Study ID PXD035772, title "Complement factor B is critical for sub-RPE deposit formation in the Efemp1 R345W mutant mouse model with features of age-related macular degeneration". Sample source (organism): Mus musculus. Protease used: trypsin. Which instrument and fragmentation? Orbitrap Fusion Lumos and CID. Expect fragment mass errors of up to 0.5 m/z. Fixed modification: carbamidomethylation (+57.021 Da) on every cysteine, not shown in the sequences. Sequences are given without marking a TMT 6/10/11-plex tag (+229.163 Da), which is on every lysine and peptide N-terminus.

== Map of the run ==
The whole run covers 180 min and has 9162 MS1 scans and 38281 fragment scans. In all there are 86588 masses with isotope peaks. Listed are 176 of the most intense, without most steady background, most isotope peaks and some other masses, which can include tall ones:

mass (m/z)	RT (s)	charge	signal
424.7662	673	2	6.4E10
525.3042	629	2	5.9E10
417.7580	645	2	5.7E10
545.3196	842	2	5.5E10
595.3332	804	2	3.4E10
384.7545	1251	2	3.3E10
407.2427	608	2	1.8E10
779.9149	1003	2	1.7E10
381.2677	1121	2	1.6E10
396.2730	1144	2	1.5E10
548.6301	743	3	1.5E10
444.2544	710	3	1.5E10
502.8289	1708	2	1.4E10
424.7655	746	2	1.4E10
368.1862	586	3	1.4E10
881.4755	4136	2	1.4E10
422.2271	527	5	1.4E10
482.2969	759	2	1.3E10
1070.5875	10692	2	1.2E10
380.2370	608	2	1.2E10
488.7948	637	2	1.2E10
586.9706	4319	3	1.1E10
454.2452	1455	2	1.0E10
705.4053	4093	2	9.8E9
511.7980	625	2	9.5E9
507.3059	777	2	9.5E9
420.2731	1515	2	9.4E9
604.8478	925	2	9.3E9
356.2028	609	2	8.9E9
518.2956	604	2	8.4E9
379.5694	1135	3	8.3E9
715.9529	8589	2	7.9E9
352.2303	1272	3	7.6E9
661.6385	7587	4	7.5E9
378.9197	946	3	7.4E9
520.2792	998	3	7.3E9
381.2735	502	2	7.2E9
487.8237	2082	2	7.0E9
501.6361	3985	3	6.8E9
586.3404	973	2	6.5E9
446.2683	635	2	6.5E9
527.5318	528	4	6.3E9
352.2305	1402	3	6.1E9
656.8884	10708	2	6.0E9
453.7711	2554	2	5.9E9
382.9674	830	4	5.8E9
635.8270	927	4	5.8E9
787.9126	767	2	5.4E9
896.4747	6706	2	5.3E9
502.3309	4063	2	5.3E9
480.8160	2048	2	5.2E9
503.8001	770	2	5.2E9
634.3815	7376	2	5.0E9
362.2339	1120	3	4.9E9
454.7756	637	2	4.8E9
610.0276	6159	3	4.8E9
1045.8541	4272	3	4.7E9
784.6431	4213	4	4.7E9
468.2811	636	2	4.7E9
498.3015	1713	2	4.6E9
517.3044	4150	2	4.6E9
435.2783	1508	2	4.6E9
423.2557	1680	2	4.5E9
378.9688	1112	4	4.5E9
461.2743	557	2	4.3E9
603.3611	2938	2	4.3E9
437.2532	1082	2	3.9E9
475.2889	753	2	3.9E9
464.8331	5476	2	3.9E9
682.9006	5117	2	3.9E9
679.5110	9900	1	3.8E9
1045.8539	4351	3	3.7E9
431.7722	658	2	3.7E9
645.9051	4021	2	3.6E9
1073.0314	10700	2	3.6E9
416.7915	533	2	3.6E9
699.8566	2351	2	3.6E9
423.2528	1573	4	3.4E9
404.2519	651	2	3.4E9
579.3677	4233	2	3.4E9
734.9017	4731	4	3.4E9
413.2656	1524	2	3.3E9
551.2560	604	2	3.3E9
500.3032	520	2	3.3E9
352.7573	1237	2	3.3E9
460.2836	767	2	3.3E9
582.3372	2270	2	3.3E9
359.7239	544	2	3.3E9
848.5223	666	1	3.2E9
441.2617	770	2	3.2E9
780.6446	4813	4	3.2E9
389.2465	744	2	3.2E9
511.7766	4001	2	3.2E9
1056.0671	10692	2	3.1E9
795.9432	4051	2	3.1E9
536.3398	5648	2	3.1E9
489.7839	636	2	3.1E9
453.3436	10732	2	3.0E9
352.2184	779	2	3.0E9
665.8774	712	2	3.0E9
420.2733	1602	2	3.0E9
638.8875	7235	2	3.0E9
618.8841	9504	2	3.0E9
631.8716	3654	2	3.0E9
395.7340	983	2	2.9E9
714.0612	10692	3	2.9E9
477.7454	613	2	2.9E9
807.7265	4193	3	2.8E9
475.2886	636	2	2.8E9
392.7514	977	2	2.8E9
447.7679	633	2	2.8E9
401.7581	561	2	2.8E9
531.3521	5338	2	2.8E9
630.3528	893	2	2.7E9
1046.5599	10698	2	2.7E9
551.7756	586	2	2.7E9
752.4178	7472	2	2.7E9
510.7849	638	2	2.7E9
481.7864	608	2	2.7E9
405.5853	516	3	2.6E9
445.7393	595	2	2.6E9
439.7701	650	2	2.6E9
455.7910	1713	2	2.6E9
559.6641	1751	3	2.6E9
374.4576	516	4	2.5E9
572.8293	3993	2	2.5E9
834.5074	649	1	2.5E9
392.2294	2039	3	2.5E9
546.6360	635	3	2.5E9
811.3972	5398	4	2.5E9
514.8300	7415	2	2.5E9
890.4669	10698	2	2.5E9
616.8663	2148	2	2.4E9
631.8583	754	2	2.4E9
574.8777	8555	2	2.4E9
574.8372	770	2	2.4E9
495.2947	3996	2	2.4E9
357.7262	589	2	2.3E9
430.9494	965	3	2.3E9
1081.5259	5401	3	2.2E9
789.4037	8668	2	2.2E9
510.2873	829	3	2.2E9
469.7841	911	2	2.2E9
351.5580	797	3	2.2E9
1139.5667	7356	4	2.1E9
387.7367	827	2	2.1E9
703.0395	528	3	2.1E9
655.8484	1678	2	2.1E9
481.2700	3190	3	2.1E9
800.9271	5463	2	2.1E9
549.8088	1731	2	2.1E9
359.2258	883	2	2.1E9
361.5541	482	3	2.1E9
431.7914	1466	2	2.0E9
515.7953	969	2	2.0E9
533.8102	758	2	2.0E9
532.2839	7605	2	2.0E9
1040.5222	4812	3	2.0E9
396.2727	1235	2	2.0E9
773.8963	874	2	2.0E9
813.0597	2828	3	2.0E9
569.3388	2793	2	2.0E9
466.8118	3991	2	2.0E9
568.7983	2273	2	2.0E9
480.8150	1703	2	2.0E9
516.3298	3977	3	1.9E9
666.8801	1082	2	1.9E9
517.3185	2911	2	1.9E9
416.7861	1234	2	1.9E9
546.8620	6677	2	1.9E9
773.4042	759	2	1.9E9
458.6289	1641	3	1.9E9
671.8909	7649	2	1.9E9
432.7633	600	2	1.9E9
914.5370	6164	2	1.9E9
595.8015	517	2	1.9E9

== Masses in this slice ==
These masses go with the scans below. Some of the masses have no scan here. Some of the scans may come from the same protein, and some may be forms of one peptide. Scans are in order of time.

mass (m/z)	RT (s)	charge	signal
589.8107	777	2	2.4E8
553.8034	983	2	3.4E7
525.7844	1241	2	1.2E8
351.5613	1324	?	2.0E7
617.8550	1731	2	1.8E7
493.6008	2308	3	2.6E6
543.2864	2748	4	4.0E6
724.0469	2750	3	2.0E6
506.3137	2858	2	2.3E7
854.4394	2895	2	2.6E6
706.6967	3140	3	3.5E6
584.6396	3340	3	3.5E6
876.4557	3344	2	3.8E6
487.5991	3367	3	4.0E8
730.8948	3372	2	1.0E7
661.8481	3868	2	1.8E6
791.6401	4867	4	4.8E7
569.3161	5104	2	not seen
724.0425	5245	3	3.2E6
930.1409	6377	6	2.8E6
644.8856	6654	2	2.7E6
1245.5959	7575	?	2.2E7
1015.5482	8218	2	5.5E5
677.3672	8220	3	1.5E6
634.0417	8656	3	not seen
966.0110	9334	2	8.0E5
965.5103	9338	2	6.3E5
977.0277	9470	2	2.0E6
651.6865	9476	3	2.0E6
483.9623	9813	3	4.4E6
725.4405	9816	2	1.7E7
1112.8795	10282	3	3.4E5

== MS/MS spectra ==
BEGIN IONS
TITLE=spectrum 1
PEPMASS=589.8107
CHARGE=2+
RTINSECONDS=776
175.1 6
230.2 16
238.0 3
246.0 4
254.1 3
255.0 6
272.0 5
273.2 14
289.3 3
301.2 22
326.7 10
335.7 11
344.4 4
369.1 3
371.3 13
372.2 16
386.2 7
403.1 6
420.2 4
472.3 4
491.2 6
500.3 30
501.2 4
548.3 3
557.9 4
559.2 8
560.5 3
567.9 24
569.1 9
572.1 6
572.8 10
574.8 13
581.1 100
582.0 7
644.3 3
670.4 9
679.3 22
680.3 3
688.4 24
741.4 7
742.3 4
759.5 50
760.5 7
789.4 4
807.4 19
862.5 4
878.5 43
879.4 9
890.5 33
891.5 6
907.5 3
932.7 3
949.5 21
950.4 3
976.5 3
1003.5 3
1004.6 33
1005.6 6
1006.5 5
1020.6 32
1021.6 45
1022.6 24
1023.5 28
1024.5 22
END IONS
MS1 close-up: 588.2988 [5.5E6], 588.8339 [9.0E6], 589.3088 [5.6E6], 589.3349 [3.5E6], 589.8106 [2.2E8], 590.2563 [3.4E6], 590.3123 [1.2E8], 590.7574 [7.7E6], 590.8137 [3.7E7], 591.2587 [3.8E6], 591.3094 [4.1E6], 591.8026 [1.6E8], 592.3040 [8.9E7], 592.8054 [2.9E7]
Match: AAQSTAMNR
Probability correct: 0.99
Protein: Vesicle-fusing ATPase (Nsf, P46460)
Labelled peaks: 581.1 is precursor-H2O 2+, 759.5 is b6, 878.5 is y8, 1004.6 is b8, 890.5 is b7, 500.3 is b3, 688.4 is b5, 301.2 is b1, 679.3 is y6, 807.4 is y7, 372.2 is b2, 273.2 is a1, 670.4 is b5-H2O, 879.4 is y8 iso1, 760.5 is b6 iso1, 741.4 is b6-H2O, 175.1 is y1, 891.5 is b7 iso1, 403.1 is y3-NH3, 1005.6 is b8 iso1, 420.2 is y3, 501.2 is b3 iso1, 344.4 is a2, 742.3 is b6-H2O iso1, 862.5 is a7, 789.4 is y7-H2O, 472.3 is a3, 289.3 is y2, 680.3 is y6 iso1

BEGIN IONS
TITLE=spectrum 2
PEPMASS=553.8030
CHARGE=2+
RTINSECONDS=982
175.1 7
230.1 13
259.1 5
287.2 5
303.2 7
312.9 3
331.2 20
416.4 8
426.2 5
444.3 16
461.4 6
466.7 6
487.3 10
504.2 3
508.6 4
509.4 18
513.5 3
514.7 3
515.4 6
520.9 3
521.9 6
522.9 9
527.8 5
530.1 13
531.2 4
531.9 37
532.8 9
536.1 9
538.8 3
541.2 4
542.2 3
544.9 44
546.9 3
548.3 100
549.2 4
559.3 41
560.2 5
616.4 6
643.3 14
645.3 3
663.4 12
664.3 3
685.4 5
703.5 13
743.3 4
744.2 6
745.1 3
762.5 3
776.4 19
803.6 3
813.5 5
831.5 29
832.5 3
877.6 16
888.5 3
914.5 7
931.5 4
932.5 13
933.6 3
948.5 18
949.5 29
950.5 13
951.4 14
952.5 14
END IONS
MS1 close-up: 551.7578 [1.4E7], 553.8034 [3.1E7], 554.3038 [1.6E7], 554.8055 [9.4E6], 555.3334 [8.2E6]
Match: TIDGSQTR
Probability correct: 0.99
Protein: E3 ubiquitin-protein ligase UHRF2 (Uhrf2, Q7TMI3)
Labelled peaks: 548.3 is y5, 544.9 is precursor-H2O 2+, 559.3 is b3, 831.5 is b6, 331.2 is b1, 776.4 is y7, 444.3 is b2, 703.5 is b5, 932.5 is b7, 663.4 is y6, 416.4 is a2, 303.2 is a1, 175.1 is y1, 914.5 is b7-H2O, 616.4 is b4, 426.2 is b2-H2O, 685.4 is b5-H2O, 813.5 is b6-H2O, 259.1 is y2-NH3, 560.2 is b3 iso1, 549.2 is y5 iso1, 664.3 is y6 iso1, 645.3 is y6-H2O, 832.5 is b6 iso1, 933.6 is b7 iso1

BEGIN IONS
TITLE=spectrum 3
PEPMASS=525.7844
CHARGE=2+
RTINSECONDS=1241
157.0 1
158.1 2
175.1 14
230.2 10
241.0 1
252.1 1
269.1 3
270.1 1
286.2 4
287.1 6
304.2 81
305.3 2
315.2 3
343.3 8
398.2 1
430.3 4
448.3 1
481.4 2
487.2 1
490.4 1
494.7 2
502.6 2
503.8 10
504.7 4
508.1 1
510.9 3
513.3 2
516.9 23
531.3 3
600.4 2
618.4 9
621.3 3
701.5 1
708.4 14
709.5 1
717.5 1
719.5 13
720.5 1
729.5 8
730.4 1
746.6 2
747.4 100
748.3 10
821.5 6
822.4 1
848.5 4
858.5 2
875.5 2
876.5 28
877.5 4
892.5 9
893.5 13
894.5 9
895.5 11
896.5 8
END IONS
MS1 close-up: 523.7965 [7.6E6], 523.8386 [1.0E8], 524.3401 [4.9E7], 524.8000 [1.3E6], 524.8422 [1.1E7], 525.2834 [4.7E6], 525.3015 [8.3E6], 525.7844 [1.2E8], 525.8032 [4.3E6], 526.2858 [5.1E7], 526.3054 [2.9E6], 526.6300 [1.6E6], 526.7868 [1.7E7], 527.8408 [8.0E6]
Match: LSTSEER
Probability correct: 0.99
Protein: E3 ubiquitin-protein ligase HUWE1 (Huwe1, Q7TMY8)
Labelled peaks: 747.4 is b5, 304.2 is y2, 876.5 is b6, 516.9 is precursor-H2O 2+, 708.4 is y6, 175.1 is y1, 719.5 is a5, 748.3 is b5 iso1, 618.4 is b4, 343.3 is b1, 729.5 is b5-H2O, 287.1 is y2-NH3, 848.5 is a6, 430.3 is b2, 877.5 is b6 iso1, 286.2 is y2-H2O, 621.3 is y5, 315.2 is a1, 531.3 is b3, 709.5 is y6 iso1, 730.4 is b5-H2O iso1

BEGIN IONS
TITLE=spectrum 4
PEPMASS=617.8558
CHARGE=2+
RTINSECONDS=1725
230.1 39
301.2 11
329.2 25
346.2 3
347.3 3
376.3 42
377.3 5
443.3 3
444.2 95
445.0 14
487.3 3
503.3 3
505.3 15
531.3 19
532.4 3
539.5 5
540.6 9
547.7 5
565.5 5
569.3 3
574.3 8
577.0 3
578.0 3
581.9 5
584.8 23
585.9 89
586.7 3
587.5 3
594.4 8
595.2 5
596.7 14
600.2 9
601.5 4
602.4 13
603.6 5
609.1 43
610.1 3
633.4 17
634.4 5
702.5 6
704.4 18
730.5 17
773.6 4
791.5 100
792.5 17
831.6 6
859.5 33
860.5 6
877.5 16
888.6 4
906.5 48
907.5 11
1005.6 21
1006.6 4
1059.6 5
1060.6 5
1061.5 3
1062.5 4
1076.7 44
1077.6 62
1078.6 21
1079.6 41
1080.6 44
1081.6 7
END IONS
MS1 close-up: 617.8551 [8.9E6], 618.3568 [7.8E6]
Match: VDSAQEK
Probability correct: 0.99
Protein: Jouberin (Ahi1, Q8K3E5)
Labelled peaks: 791.5 is y5, 444.2 is b2, 906.5 is y6, 609.1 is precursor-H2O 2+, 376.3 is y1, 859.5 is b6, 329.2 is b1, 531.3 is b3, 704.4 is y4, 633.4 is y3, 792.5 is y5 iso1, 730.5 is b5, 505.3 is y2, 602.4 is b4, 907.5 is y6 iso1, 301.2 is a1, 574.3 is a4, 702.5 is a5, 860.5 is b6 iso1, 634.4 is y3 iso1, 377.3 is y1 iso1, 503.3 is a3, 487.3 is y2-H2O, 532.4 is b3 iso1

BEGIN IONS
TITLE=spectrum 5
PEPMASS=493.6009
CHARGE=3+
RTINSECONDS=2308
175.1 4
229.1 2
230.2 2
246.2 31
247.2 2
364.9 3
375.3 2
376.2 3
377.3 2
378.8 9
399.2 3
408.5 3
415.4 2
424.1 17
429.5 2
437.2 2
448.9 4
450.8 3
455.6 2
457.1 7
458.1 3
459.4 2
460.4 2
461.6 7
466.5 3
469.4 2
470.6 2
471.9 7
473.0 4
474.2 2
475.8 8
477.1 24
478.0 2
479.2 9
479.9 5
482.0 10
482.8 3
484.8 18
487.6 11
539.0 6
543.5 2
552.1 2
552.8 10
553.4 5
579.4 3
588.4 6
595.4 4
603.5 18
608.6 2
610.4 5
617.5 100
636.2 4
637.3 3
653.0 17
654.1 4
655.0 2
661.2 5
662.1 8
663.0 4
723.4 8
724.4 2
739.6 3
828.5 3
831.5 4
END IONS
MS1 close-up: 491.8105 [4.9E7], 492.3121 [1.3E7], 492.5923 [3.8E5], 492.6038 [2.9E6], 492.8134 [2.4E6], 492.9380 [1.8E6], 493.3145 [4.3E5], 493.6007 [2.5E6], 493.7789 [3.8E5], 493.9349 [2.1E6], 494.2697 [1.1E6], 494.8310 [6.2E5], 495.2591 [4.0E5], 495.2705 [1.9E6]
Match: RQLESGGFEAR
Probability correct: 0.99
Protein: Exocyst complex component 8 (Exoc8, Q6PGF7)
Labelled peaks: 617.5 is b9 2+, 246.2 is y2, 653.0 is b10 2+, 487.6 is precursor-H2O 3+, 552.8 is b8 2+, 479.2 is b7 2+, 378.8 is b4 2+, 723.4 is y7, 175.1 is y1, 636.2 is y6, 579.4 is y5, 724.4 is y7 iso1, 375.3 is y3

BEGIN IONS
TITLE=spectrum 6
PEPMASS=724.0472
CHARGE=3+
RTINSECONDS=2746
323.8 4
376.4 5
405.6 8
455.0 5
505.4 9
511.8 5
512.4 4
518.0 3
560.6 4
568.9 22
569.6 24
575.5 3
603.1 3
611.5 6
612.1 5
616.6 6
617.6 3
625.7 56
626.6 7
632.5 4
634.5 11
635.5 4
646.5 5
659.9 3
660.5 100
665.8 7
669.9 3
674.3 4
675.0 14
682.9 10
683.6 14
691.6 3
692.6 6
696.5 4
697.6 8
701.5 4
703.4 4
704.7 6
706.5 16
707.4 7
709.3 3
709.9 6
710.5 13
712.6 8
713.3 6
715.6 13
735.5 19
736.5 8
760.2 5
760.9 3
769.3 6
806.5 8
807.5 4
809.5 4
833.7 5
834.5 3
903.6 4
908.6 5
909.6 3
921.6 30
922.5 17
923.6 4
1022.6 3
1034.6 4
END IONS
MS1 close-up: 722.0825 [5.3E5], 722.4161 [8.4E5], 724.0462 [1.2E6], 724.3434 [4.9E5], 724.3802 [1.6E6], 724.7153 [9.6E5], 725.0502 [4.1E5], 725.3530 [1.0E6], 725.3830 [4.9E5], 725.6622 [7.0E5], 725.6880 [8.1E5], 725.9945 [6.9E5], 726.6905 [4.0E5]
Match: HHAAYVNNLN[Deamidated]ATEEK
Probability correct: 0.85
Other contenders: HHAAYVNN[Deamidated]LNATEEK 0.05
Protein: Superoxide dismutase [Mn], mitochondrial (Sod2, P09671)
Labelled peaks (best match): 625.7 is b9 2+, 921.6 is y6, 568.9 is b8 2+, 735.5 is y4, 922.5 is y6 iso1, 634.5 is y3, 682.9 is b10 2+, 505.4 is y2, 736.5 is y4 iso1, 806.5 is y5, 646.5 is b4, 376.4 is y1, 908.6 is b6, 903.6 is y6-H2O, 807.5 is y5 iso1, 1034.6 is y7, 809.5 is b5, 635.5 is y3 iso1, 909.6 is b6 iso1, 575.5 is b3, 1022.6 is b7, 518.0 is y7 2+

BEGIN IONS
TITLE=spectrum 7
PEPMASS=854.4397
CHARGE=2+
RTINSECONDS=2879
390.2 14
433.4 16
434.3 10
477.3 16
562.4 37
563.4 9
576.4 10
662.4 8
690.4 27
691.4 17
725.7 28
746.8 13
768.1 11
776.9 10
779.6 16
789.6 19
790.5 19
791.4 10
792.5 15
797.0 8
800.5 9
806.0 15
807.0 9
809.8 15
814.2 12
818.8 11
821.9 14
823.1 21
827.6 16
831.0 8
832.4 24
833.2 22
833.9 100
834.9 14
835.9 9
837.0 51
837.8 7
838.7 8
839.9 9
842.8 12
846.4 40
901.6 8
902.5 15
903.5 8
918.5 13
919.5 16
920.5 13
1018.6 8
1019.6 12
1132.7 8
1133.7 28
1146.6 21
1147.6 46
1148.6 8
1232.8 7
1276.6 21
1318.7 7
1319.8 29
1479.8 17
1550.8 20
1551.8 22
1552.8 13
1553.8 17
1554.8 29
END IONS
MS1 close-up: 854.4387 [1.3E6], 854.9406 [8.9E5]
Match: CSVNVQNDEGK
Probability correct: 0.99
Protein: Endothelial cell-selective adhesion molecule (Esam, Q925F2)
Labelled peaks: 846.4 is precursor-NH3 2+, 562.4 is y3, 690.4 is b4, 1146.6 is b8, 789.6 is b5, 433.4 is y2, 919.5 is y6, 477.3 is b2, 902.5 is y6-NH3, 390.2 is b1, 576.4 is b3, 791.4 is y5, 563.4 is y3 iso1, 1132.7 is y8, 1018.6 is y7, 662.4 is a4, 903.5 is y6-NH3 iso1, 1318.7 is y10

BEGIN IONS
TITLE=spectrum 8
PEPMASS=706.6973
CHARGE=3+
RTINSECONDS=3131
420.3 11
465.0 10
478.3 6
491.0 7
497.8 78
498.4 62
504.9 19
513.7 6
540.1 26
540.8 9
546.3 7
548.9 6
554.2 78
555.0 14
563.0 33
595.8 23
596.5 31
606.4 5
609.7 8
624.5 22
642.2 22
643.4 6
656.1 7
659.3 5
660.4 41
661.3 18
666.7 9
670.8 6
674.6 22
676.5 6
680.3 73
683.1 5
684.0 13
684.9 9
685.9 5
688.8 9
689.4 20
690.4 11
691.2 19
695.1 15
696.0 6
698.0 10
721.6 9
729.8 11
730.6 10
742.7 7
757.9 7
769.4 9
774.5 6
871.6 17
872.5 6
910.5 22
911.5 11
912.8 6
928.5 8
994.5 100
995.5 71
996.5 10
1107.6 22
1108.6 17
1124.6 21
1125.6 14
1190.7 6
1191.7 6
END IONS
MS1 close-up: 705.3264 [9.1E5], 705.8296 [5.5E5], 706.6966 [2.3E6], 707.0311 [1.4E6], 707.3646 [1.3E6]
Match: QTSNPNGPVPQYQTTTR
Probability correct: 0.99
Protein: Plakophilin-4 (Pkp4, Q68FH0)
Labelled peaks: 994.5 is y8, 554.2 is b9-H2O 2+, 497.8 is y8 2+, 995.5 is y8 iso1, 660.4 is b4, 563.0 is b9 2+, 595.8 is y10 2+, 910.5 is b7-H2O, 624.5 is y11 2+, 1124.6 is b9, 661.3 is b4 iso1, 871.6 is b6 or b14 2+, 1125.6 is b9 iso1, 911.5 is b7-H2O iso1, 729.8 is y13 2+, 769.4 is y6, 666.7 is b11-H2O 2+, 928.5 is b7, 546.3 is b3, 1190.7 is y10, 478.3 is y4, 1191.7 is y10 iso1, 606.4 is y5

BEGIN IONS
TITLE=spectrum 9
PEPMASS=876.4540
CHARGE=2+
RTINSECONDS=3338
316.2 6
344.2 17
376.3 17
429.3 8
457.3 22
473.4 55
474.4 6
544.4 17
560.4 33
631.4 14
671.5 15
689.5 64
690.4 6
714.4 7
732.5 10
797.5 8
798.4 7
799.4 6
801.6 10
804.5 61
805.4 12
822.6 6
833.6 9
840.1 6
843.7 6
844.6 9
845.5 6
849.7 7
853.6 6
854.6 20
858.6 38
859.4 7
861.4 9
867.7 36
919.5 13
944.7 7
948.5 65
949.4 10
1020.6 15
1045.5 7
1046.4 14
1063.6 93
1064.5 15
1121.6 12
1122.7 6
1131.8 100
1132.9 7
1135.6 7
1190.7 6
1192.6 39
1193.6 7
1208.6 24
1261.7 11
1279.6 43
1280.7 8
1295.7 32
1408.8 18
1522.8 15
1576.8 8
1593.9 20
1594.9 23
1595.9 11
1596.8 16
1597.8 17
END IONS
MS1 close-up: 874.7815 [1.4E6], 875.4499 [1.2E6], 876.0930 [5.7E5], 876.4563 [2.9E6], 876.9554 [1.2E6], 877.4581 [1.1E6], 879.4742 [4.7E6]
Match: NLSSTTDDESPK
Probability correct: 0.99
Protein: Ladinin-1 (Lad1, P57016)
Labelled peaks: 1063.6 is b8, 948.5 is b7, 689.5 is y4, 804.5 is y5, 473.4 is y2, 1279.6 is b10, 1192.6 is b9, 867.7 is precursor-H2O 2+, 560.4 is y3, 1295.7 is y10, 1208.6 is y9, 457.3 is b2, 1408.8 is y11, 344.2 is b1, 376.3 is y1, 544.4 is b3, 1020.6 is y7, 671.5 is y4-H2O, 1064.5 is b8 iso1, 631.4 is b4, 919.5 is y6, 1121.6 is y8, 805.4 is y5 iso1, 1261.7 is b10-H2O, 949.4 is b7 iso1, 732.5 is b5, 833.6 is b6, 429.3 is a2, 1280.7 is b10 iso1, 1193.6 is b9 iso1, 1045.5 is b8-H2O, 714.4 is b5-H2O, 474.4 is y2 iso1, 316.2 is a1, 1190.7 is y9-H2O, 1122.7 is y8 iso1, 690.4 is y4 iso1

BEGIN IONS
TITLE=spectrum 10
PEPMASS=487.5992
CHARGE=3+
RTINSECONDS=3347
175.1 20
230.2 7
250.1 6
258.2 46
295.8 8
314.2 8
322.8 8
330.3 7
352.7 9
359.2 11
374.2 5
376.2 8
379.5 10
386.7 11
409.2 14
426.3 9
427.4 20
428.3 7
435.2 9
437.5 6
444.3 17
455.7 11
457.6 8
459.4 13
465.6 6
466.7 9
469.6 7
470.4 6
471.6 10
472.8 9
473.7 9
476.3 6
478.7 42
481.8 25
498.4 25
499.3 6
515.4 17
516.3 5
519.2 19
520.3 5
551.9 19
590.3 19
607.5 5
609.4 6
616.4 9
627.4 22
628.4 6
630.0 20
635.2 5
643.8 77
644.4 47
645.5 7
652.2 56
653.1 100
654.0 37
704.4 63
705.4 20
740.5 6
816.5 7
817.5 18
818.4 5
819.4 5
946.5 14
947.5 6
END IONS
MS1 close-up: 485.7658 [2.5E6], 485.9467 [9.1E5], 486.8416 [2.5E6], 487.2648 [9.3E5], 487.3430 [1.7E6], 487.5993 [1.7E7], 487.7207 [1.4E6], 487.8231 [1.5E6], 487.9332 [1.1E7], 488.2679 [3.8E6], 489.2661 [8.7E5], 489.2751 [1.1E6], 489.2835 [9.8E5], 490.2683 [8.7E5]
Match: ECANIEALRR
Probability correct: 0.99
Protein: 5,6-dihydroxyindole-2-carboxylic acid oxidase (Tyrp1, P07147)
Labelled peaks: 643.8 is b9 2+, 704.4 is b4, 644.4 is y5, 258.2 is y4 2+, 498.4 is y4-NH3, 481.8 is precursor-H2O 3+, 627.4 is y5-NH3, 175.1 is y1, 705.4 is b4 iso1, 551.9 is y9 2+, 519.2 is b2, 590.3 is b3, 817.5 is b5, 444.3 is y3, 515.4 is y4, 946.5 is b6, 409.2 is b5 2+, 359.2 is b1, 379.5 is y6 2+, 426.3 is y3-H2O, 322.8 is y5 2+, 645.5 is y5 iso1, 499.3 is y4-NH3 iso1, 947.5 is b6 iso1, 628.4 is y5-NH3 iso1, 818.4 is b5 iso1, 516.3 is y4 iso1, 520.3 is b2 iso1

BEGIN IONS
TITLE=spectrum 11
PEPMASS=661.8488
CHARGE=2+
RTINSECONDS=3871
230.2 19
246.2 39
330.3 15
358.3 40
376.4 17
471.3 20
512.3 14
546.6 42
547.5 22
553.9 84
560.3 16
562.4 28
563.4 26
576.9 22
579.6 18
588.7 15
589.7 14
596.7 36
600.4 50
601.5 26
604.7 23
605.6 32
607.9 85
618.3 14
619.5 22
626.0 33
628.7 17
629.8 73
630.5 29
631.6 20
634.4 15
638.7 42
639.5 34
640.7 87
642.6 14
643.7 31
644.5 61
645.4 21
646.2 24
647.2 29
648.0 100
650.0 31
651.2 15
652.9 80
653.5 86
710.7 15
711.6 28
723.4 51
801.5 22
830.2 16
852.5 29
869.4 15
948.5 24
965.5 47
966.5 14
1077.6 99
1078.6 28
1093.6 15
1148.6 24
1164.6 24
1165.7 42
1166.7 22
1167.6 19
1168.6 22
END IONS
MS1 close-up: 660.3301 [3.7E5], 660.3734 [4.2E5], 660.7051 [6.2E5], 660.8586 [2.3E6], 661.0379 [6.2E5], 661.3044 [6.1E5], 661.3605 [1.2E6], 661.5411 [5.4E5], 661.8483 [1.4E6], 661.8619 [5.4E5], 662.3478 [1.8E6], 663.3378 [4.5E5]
Match: QLESGGFEAR
Probability correct: 0.99
Protein: Exocyst complex component 8 (Exoc8, Q6PGF7)
Labelled peaks: 1077.6 is b8, 652.9 is precursor-H2O 2+, 723.4 is y7, 600.4 is b3, 965.5 is y9, 358.3 is b1, 246.2 is y2, 852.5 is y8, 562.4 is y5-NH3, 1078.6 is b8 iso1, 601.5 is b3 iso1, 948.5 is b7, 1148.6 is b9, 801.5 is b6, 471.3 is b2, 330.3 is a1, 618.3 is y6-H2O, 966.5 is y9 iso1

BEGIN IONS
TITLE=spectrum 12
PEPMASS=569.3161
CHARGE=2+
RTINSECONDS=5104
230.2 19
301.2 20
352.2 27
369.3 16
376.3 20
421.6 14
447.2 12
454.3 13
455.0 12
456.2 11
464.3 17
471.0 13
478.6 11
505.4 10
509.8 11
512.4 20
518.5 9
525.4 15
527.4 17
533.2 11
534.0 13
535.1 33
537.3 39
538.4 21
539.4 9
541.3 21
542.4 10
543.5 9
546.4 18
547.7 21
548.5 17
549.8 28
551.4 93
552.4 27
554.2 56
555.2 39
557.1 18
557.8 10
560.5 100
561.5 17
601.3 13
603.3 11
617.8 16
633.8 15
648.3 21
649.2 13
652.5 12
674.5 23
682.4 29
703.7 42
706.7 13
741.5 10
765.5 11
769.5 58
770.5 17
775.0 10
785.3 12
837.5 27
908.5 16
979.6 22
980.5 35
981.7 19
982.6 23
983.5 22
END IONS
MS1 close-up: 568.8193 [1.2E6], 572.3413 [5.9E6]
Match: AYAFSPPR
Probability correct: 0.99
Protein: Diacylglycerol lipase-beta (Daglb, Q91WC9)
Labelled peaks: 560.5 is precursor-H2O 2+, 769.5 is b5, 535.1 is b3, 682.4 is b4, 837.5 is y7, 674.5 is y6, 301.2 is b1, 770.5 is b5 iso1, 464.3 is b2, 369.3 is y3, 603.3 is y5

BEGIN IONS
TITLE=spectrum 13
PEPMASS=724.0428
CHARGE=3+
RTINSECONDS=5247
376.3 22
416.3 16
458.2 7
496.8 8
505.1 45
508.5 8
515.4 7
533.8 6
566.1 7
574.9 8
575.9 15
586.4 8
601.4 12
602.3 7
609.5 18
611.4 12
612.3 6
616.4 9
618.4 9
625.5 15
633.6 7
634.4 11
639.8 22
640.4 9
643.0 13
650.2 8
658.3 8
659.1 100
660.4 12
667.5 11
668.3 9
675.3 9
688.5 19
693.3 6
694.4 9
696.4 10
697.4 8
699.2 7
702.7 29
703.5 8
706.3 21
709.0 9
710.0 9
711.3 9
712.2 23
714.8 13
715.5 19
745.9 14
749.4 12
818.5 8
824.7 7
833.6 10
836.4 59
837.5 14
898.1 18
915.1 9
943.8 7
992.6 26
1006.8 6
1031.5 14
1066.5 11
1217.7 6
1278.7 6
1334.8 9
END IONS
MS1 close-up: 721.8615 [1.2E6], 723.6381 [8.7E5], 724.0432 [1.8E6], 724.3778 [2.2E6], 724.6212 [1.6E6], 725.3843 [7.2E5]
Match: VSVTTNTTDSVSDEEK
Probability correct: 0.99
Protein: Dual E2 ubiquitin-conjugating enzyme/E3 ubiquitin-protein ligase BIRC6 (Birc6, O88738)
Labelled peaks: 659.1 is b11-H2O 2+, 836.4 is y5, 376.3 is y1, 898.1 is b15 2+, 609.5 is b10-H2O 2+, 416.3 is b2, 837.5 is y5 iso1, 749.4 is y4, 634.4 is y3, 833.6 is b14 2+, 618.4 is b10 2+, 1334.8 is b11, 616.4 is b4, 711.3 is b12 2+, 508.5 is b8-H2O 2+, 574.9 is b9 2+, 818.5 is y5-H2O, 515.4 is b3, 1217.7 is b10-H2O

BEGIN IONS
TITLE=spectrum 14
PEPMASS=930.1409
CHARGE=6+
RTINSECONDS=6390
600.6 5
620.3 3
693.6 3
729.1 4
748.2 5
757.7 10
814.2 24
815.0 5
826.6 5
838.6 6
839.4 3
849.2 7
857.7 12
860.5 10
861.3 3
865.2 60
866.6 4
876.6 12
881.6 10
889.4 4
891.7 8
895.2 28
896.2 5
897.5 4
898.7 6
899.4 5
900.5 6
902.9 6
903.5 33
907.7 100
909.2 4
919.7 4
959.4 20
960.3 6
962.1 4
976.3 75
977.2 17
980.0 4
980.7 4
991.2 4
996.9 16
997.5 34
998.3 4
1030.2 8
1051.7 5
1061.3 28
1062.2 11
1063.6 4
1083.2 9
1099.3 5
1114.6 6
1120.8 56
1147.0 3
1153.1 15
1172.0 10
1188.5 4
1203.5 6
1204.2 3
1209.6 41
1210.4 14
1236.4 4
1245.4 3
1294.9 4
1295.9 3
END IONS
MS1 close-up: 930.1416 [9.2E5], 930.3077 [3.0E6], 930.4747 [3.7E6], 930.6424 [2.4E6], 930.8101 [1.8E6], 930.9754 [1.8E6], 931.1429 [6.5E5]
Match: not identified

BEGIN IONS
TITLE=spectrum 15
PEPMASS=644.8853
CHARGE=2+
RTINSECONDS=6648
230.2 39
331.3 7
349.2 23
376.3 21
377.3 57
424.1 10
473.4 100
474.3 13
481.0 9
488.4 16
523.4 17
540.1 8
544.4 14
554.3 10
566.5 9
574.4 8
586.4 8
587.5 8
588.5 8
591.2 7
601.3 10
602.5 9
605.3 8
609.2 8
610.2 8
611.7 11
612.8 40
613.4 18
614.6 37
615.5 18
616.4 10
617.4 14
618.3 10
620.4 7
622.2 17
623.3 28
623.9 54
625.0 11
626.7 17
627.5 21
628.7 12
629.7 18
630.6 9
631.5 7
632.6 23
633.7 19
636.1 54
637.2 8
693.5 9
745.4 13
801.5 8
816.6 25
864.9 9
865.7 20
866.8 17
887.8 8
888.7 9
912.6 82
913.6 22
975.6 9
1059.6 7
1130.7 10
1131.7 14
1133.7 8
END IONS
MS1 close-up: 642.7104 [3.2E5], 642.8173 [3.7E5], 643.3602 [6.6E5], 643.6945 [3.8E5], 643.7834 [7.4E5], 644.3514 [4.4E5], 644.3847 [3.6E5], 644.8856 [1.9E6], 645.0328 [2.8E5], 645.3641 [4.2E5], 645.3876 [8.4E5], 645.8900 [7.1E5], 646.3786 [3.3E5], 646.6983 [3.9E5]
Match: FPGDVAPK
Probability correct: 0.95
Protein: 72 kDa type IV collagenase (Mmp2, P33434)
Labelled peaks: 473.4 is y2, 912.6 is y7, 377.3 is b1, 636.1 is precursor-H2O 2+, 816.6 is b6, 349.2 is a1, 376.3 is y1, 544.4 is y3, 474.3 is b2, 745.4 is b5

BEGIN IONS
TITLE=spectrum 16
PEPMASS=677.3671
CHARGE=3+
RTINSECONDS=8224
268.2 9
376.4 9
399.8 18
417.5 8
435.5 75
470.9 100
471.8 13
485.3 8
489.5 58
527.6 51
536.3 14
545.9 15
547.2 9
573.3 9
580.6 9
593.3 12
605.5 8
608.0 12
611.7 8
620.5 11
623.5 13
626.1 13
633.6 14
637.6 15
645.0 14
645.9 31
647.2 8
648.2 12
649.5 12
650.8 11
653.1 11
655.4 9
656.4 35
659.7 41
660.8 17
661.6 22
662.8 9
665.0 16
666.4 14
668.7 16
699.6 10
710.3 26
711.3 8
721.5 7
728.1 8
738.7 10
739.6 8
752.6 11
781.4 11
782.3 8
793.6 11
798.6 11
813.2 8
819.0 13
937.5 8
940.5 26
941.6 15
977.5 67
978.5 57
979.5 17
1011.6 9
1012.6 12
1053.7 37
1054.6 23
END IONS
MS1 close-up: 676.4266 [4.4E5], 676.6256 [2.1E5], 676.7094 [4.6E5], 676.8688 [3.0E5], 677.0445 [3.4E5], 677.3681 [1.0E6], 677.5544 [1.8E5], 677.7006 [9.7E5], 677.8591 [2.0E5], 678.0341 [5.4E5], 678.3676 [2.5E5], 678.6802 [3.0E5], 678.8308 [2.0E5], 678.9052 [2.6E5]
Match: INQNVAALPVASSVM[Oxidation]DR
Probability correct: 0.99
Protein: Dual E2 ubiquitin-conjugating enzyme/E3 ubiquitin-protein ligase BIRC6 (Birc6, O88738)
Labelled peaks: 470.9 is b7 2+, 435.5 is b6 2+, 977.5 is y9, 489.5 is y9 2+, 527.6 is b8 2+, 1053.7 is b8, 940.5 is b7, 710.3 is y6, 1054.6 is b8 iso1, 941.6 is b7 iso1, 545.9 is y10 2+, 666.4 is y13 2+, 536.3 is y4, 623.5 is y5, 781.4 is y7, 798.6 is b5, 699.6 is b4, 711.3 is y6 iso1

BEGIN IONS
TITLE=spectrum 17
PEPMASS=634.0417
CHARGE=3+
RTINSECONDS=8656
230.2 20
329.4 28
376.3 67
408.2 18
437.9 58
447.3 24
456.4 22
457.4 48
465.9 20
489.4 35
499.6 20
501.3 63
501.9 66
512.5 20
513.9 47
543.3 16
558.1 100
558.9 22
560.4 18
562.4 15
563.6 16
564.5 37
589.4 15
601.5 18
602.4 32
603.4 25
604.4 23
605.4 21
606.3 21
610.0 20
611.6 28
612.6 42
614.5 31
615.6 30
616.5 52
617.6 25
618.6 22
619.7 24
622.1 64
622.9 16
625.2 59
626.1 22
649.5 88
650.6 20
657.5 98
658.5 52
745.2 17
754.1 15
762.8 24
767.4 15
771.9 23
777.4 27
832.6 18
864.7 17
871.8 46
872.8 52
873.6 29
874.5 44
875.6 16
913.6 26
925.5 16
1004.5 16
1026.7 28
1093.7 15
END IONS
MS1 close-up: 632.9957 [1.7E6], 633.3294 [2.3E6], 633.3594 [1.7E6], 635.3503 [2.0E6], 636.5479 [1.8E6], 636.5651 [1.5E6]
Match: GDVTTQ[Deamidated]VALQPALK
Probability correct: 0.85
Protein: Superoxide dismutase [Mn], mitochondrial (Sod2, P09671)
Labelled peaks: 657.5 is y4, 376.3 is y1, 501.9 is b8 2+, 501.3 is b3, 658.5 is y4 iso1, 457.4 is b7-H2O 2+, 489.4 is y2, 602.4 is b4, 329.4 is y4 2+, 560.4 is y3, 754.1 is b13-H2O 2+

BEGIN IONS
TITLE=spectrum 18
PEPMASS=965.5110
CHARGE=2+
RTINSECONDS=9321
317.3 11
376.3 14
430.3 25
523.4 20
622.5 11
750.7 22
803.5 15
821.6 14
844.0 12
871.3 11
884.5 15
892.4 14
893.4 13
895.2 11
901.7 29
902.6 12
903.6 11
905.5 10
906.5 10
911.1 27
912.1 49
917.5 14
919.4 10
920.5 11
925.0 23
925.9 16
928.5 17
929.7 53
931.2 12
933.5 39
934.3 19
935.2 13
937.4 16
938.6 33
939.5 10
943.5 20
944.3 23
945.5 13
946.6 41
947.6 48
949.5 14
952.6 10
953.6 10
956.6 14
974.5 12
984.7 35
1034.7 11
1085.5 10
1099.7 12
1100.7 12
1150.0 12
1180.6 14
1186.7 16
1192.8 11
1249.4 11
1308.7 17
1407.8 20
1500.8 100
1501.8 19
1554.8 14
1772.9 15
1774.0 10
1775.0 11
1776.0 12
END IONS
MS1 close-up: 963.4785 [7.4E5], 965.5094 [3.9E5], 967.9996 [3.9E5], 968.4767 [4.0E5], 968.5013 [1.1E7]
Match: SLPGCSDYAQVFK
Probability correct: 0.99
Protein: Sterile alpha motif domain-containing protein 7 (Samd7, Q8C8Y5)
Labelled peaks: 1500.8 is y11, 946.6 is b7, 984.7 is y6, 430.3 is b2, 750.7 is y4, 523.4 is y2, 1407.8 is b11, 1501.8 is y11 iso1, 928.5 is b7-H2O, 1308.7 is b10, 1186.7 is y8, 821.6 is y5, 956.6 is precursor-H2O 2+, 1180.6 is b9, 376.3 is y1, 1554.8 is b12, 1099.7 is y7, 622.5 is y3, 317.3 is b1

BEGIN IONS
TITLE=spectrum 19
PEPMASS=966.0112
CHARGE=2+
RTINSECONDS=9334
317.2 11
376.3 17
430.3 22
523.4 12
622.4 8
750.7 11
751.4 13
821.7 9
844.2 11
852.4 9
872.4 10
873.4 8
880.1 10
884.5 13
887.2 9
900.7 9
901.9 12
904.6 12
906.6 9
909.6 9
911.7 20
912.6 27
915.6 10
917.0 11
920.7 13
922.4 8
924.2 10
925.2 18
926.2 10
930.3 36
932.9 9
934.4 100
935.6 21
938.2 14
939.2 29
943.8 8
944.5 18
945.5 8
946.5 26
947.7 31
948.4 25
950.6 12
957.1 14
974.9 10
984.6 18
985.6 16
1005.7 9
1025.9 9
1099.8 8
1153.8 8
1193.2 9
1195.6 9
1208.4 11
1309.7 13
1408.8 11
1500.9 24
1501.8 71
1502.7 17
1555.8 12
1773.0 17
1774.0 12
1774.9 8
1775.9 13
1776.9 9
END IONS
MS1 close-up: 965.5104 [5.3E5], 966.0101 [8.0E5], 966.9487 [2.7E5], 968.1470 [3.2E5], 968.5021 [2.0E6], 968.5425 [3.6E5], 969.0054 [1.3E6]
Match: SLPGCSDYAQVFK selected as M+1
Probability correct: 0.90
Protein: Sterile alpha motif domain-containing protein 7 (Samd7, Q8C8Y5)
Labelled peaks: 946.5 is b7, 1500.9 is y11, 430.3 is b2, 984.6 is y6, 376.3 is y1, 523.4 is y2, 317.2 is b1, 622.4 is y3, 1099.8 is y7

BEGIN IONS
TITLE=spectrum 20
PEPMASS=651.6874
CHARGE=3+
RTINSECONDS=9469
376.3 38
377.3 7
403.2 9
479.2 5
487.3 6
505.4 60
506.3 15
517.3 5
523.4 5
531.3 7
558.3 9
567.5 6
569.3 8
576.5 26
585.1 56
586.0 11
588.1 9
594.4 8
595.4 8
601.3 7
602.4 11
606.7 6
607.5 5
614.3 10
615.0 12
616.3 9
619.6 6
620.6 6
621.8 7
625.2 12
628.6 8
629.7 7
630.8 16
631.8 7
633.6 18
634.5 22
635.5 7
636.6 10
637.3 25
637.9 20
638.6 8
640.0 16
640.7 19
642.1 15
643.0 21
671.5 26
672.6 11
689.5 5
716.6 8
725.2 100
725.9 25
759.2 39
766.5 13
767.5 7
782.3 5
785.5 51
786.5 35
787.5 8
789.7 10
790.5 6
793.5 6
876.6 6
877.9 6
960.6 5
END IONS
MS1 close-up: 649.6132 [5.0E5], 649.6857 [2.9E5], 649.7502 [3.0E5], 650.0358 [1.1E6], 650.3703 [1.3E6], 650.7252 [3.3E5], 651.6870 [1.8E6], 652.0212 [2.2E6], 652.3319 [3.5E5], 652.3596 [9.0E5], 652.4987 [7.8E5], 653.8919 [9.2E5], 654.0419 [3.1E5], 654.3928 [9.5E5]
Match: QSIINPDW[Trp->Kynurenin]NFEK
Probability correct: 0.85
Protein: Vesicle-fusing ATPase (Nsf, P46460)
Labelled peaks: 725.2 is b10 2+, 505.4 is y2, 585.1 is y7 2+, 785.5 is b5, 376.3 is y1, 671.5 is b4, 506.3 is y2 iso1, 642.1 is y8 2+, 766.5 is y4, 672.6 is b4 iso1, 789.7 is b11 2+ or y11-H2O 2+, 558.3 is b3, 594.4 is b8 2+, 377.3 is y1 iso1, 487.3 is y2-H2O

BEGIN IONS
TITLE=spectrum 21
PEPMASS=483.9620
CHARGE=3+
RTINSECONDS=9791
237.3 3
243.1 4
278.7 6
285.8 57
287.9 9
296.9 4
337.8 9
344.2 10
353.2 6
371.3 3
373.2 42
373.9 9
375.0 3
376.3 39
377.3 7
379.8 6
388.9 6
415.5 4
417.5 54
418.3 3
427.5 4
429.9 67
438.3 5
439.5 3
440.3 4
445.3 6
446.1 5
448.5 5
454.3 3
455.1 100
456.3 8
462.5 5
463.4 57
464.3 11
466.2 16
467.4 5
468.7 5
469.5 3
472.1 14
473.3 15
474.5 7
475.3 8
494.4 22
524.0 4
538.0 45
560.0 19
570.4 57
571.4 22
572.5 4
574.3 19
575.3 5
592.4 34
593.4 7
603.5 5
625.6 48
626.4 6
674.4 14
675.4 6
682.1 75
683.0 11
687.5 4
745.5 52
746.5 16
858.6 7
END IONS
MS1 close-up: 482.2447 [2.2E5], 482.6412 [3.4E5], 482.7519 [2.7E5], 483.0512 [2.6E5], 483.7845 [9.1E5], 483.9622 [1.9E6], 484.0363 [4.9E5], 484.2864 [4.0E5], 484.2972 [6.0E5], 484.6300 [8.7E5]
Match: M[Oxidation]LIAALESK
Probability correct: 0.99
Protein: Myosin-14 (Myh14, Q6URW6)
Labelled peaks: 429.9 is b6 2+, 463.4 is y2, 745.5 is b5, 538.0 is b8 2+, 373.2 is b5 2+, 376.3 is y1, 592.4 is y3, 494.4 is b7 2+, 574.3 is y3-H2O, 746.5 is b5 iso1, 473.3 is b2-NH3, 674.4 is b4, 464.3 is y2 iso1, 344.2 is y4-H2O 2+, 337.8 is b4 2+, 593.4 is y3 iso1, 858.6 is b6, 445.3 is y2-H2O, 388.9 is y5 2+, 675.4 is b4 iso1, 603.5 is b3

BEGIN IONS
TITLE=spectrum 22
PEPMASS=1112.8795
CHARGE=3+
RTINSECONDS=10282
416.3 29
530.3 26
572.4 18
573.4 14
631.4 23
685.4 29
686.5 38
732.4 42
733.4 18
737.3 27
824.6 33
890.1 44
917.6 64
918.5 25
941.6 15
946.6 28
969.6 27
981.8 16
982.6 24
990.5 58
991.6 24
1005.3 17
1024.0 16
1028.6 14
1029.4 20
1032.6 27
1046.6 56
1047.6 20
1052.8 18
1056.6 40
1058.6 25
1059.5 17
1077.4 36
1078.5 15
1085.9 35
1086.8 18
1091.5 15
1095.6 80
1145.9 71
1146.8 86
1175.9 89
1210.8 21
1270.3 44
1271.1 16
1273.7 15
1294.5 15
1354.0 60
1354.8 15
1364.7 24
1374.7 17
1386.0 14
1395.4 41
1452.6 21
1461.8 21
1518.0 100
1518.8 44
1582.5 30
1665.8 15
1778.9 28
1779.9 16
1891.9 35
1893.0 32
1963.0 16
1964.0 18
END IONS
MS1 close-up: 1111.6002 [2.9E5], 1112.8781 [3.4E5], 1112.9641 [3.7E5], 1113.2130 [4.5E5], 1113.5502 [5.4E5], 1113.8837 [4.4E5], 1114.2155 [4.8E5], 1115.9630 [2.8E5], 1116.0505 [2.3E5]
Match: EAM[Oxidation]CPGVSGEDSSLLLATQVEGQTTNLQR
Probability correct: 0.99
Protein: Junction plakoglobin (Jup, Q02257)
Labelled peaks: 1518.0 is b27 2+, 1145.9 is b20 2+, 917.6 is y8, 1354.0 is b24 2+, 990.5 is b7, 1046.6 is y9, 890.1 is b15 2+, 732.4 is y6, 1395.4 is b25-H2O 2+, 1077.4 is b8, 1891.9 is b16, 824.6 is b14-H2O 2+, 1893.0 is b16 iso1, 416.3 is y3, 1778.9 is b15, 946.6 is b16 2+, 1032.6 is b18 2+, 737.3 is b4, 530.3 is y4, 918.5 is y8 iso1, 991.6 is b7 iso1, 631.4 is y5, 1210.8 is b21 2+, 1047.6 is y9 iso1, 1964.0 is b17 iso1, 733.4 is y6 iso1, 1374.7 is y12, 981.8 is b17 2+, 1779.9 is b15 iso1, 1963.0 is b17, 1665.8 is b14, 1273.7 is y11, 1078.5 is b8 iso1, 1028.6 is y9-H2O or y19-H2O 2+

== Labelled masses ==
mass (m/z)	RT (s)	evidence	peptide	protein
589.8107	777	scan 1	AAQSTAMNR	Nsf
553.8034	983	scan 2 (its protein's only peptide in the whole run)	TIDGSQTR	Uhrf2 (rests on one peptide)
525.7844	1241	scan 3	LSTSEER	Huwe1
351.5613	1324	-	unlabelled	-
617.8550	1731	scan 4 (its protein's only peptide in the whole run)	VDSAQEK	Ahi1 (rests on one peptide)
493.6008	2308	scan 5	RQLESGGFEAR	Exoc8
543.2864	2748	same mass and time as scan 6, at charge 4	HHAAYVNNLN[Deamidated]ATEEK (site uncertain)	Sod2
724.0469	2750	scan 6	HHAAYVNNLN[Deamidated]ATEEK (site uncertain)	Sod2
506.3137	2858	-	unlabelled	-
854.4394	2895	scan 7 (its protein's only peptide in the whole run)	CSVNVQNDEGK	Esam (rests on one peptide)
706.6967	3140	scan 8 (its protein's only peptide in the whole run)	QTSNPNGPVPQYQTTTR	Pkp4 (rests on one peptide)
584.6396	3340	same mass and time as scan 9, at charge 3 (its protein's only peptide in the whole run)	NLSSTTDDESPK	Lad1 (rests on one peptide)
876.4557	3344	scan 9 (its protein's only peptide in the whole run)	NLSSTTDDESPK	Lad1 (rests on one peptide)
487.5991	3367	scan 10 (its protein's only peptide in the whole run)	ECANIEALRR	Tyrp1 (rests on one peptide)
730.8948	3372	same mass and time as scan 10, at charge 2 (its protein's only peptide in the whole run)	ECANIEALRR	Tyrp1 (rests on one peptide)
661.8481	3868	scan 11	QLESGGFEAR	Exoc8
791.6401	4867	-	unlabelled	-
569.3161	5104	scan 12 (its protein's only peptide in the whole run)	AYAFSPPR	Daglb (rests on one peptide)
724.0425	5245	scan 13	VSVTTNTTDSVSDEEK	Birc6
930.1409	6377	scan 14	unlabelled	-
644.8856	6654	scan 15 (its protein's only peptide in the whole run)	FPGDVAPK	Mmp2 (rests on one peptide)
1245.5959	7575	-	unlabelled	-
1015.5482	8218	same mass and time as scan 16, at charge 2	INQNVAALPVASSVM[Oxidation]DR	Birc6
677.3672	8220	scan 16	INQNVAALPVASSVM[Oxidation]DR	Birc6
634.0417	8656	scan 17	GDVTTQ[Deamidated]VALQPALK	Sod2
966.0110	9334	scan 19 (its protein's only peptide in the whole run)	SLPGCSDYAQVFK selected as M+1	Samd7 (rests on one peptide)
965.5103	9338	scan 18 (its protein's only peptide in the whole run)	SLPGCSDYAQVFK	Samd7 (rests on one peptide)
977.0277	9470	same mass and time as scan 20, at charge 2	QSIINPDW[Trp->Kynurenin]NFEK	Nsf
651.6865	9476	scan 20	QSIINPDW[Trp->Kynurenin]NFEK	Nsf
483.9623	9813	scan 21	M[Oxidation]LIAALESK	Myh14
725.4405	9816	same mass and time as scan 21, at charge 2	M[Oxidation]LIAALESK	Myh14
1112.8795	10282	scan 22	EAM[Oxidation]CPGVSGEDSSLLLATQVEGQTTNLQR	Jup

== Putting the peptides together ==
- Scans 1 and 20: 2 peptides of Vesicle-fusing ATPase (Nsf, P46460). These scans cover residues 206-217 and 447-455 of its 744 residues.
- Scans 5 and 11: 2 peptides of Exocyst complex component 8 (Exoc8, Q6PGF7). These scans cover residues 11-21 of its 716 residues.
- Scans 6 and 17: 2 peptides of Superoxide dismutase [Mn], mitochondrial (Sod2, P09671). These scans cover residues 54-68 and 76-89 of its 222 residues.
- Scans 13 and 16: 2 peptides of Dual E2 ubiquitin-conjugating enzyme/E3 ubiquitin-protein ligase BIRC6 (Birc6, O88738). These scans cover residues 245-261 and 2967-2982 of its 4882 residues.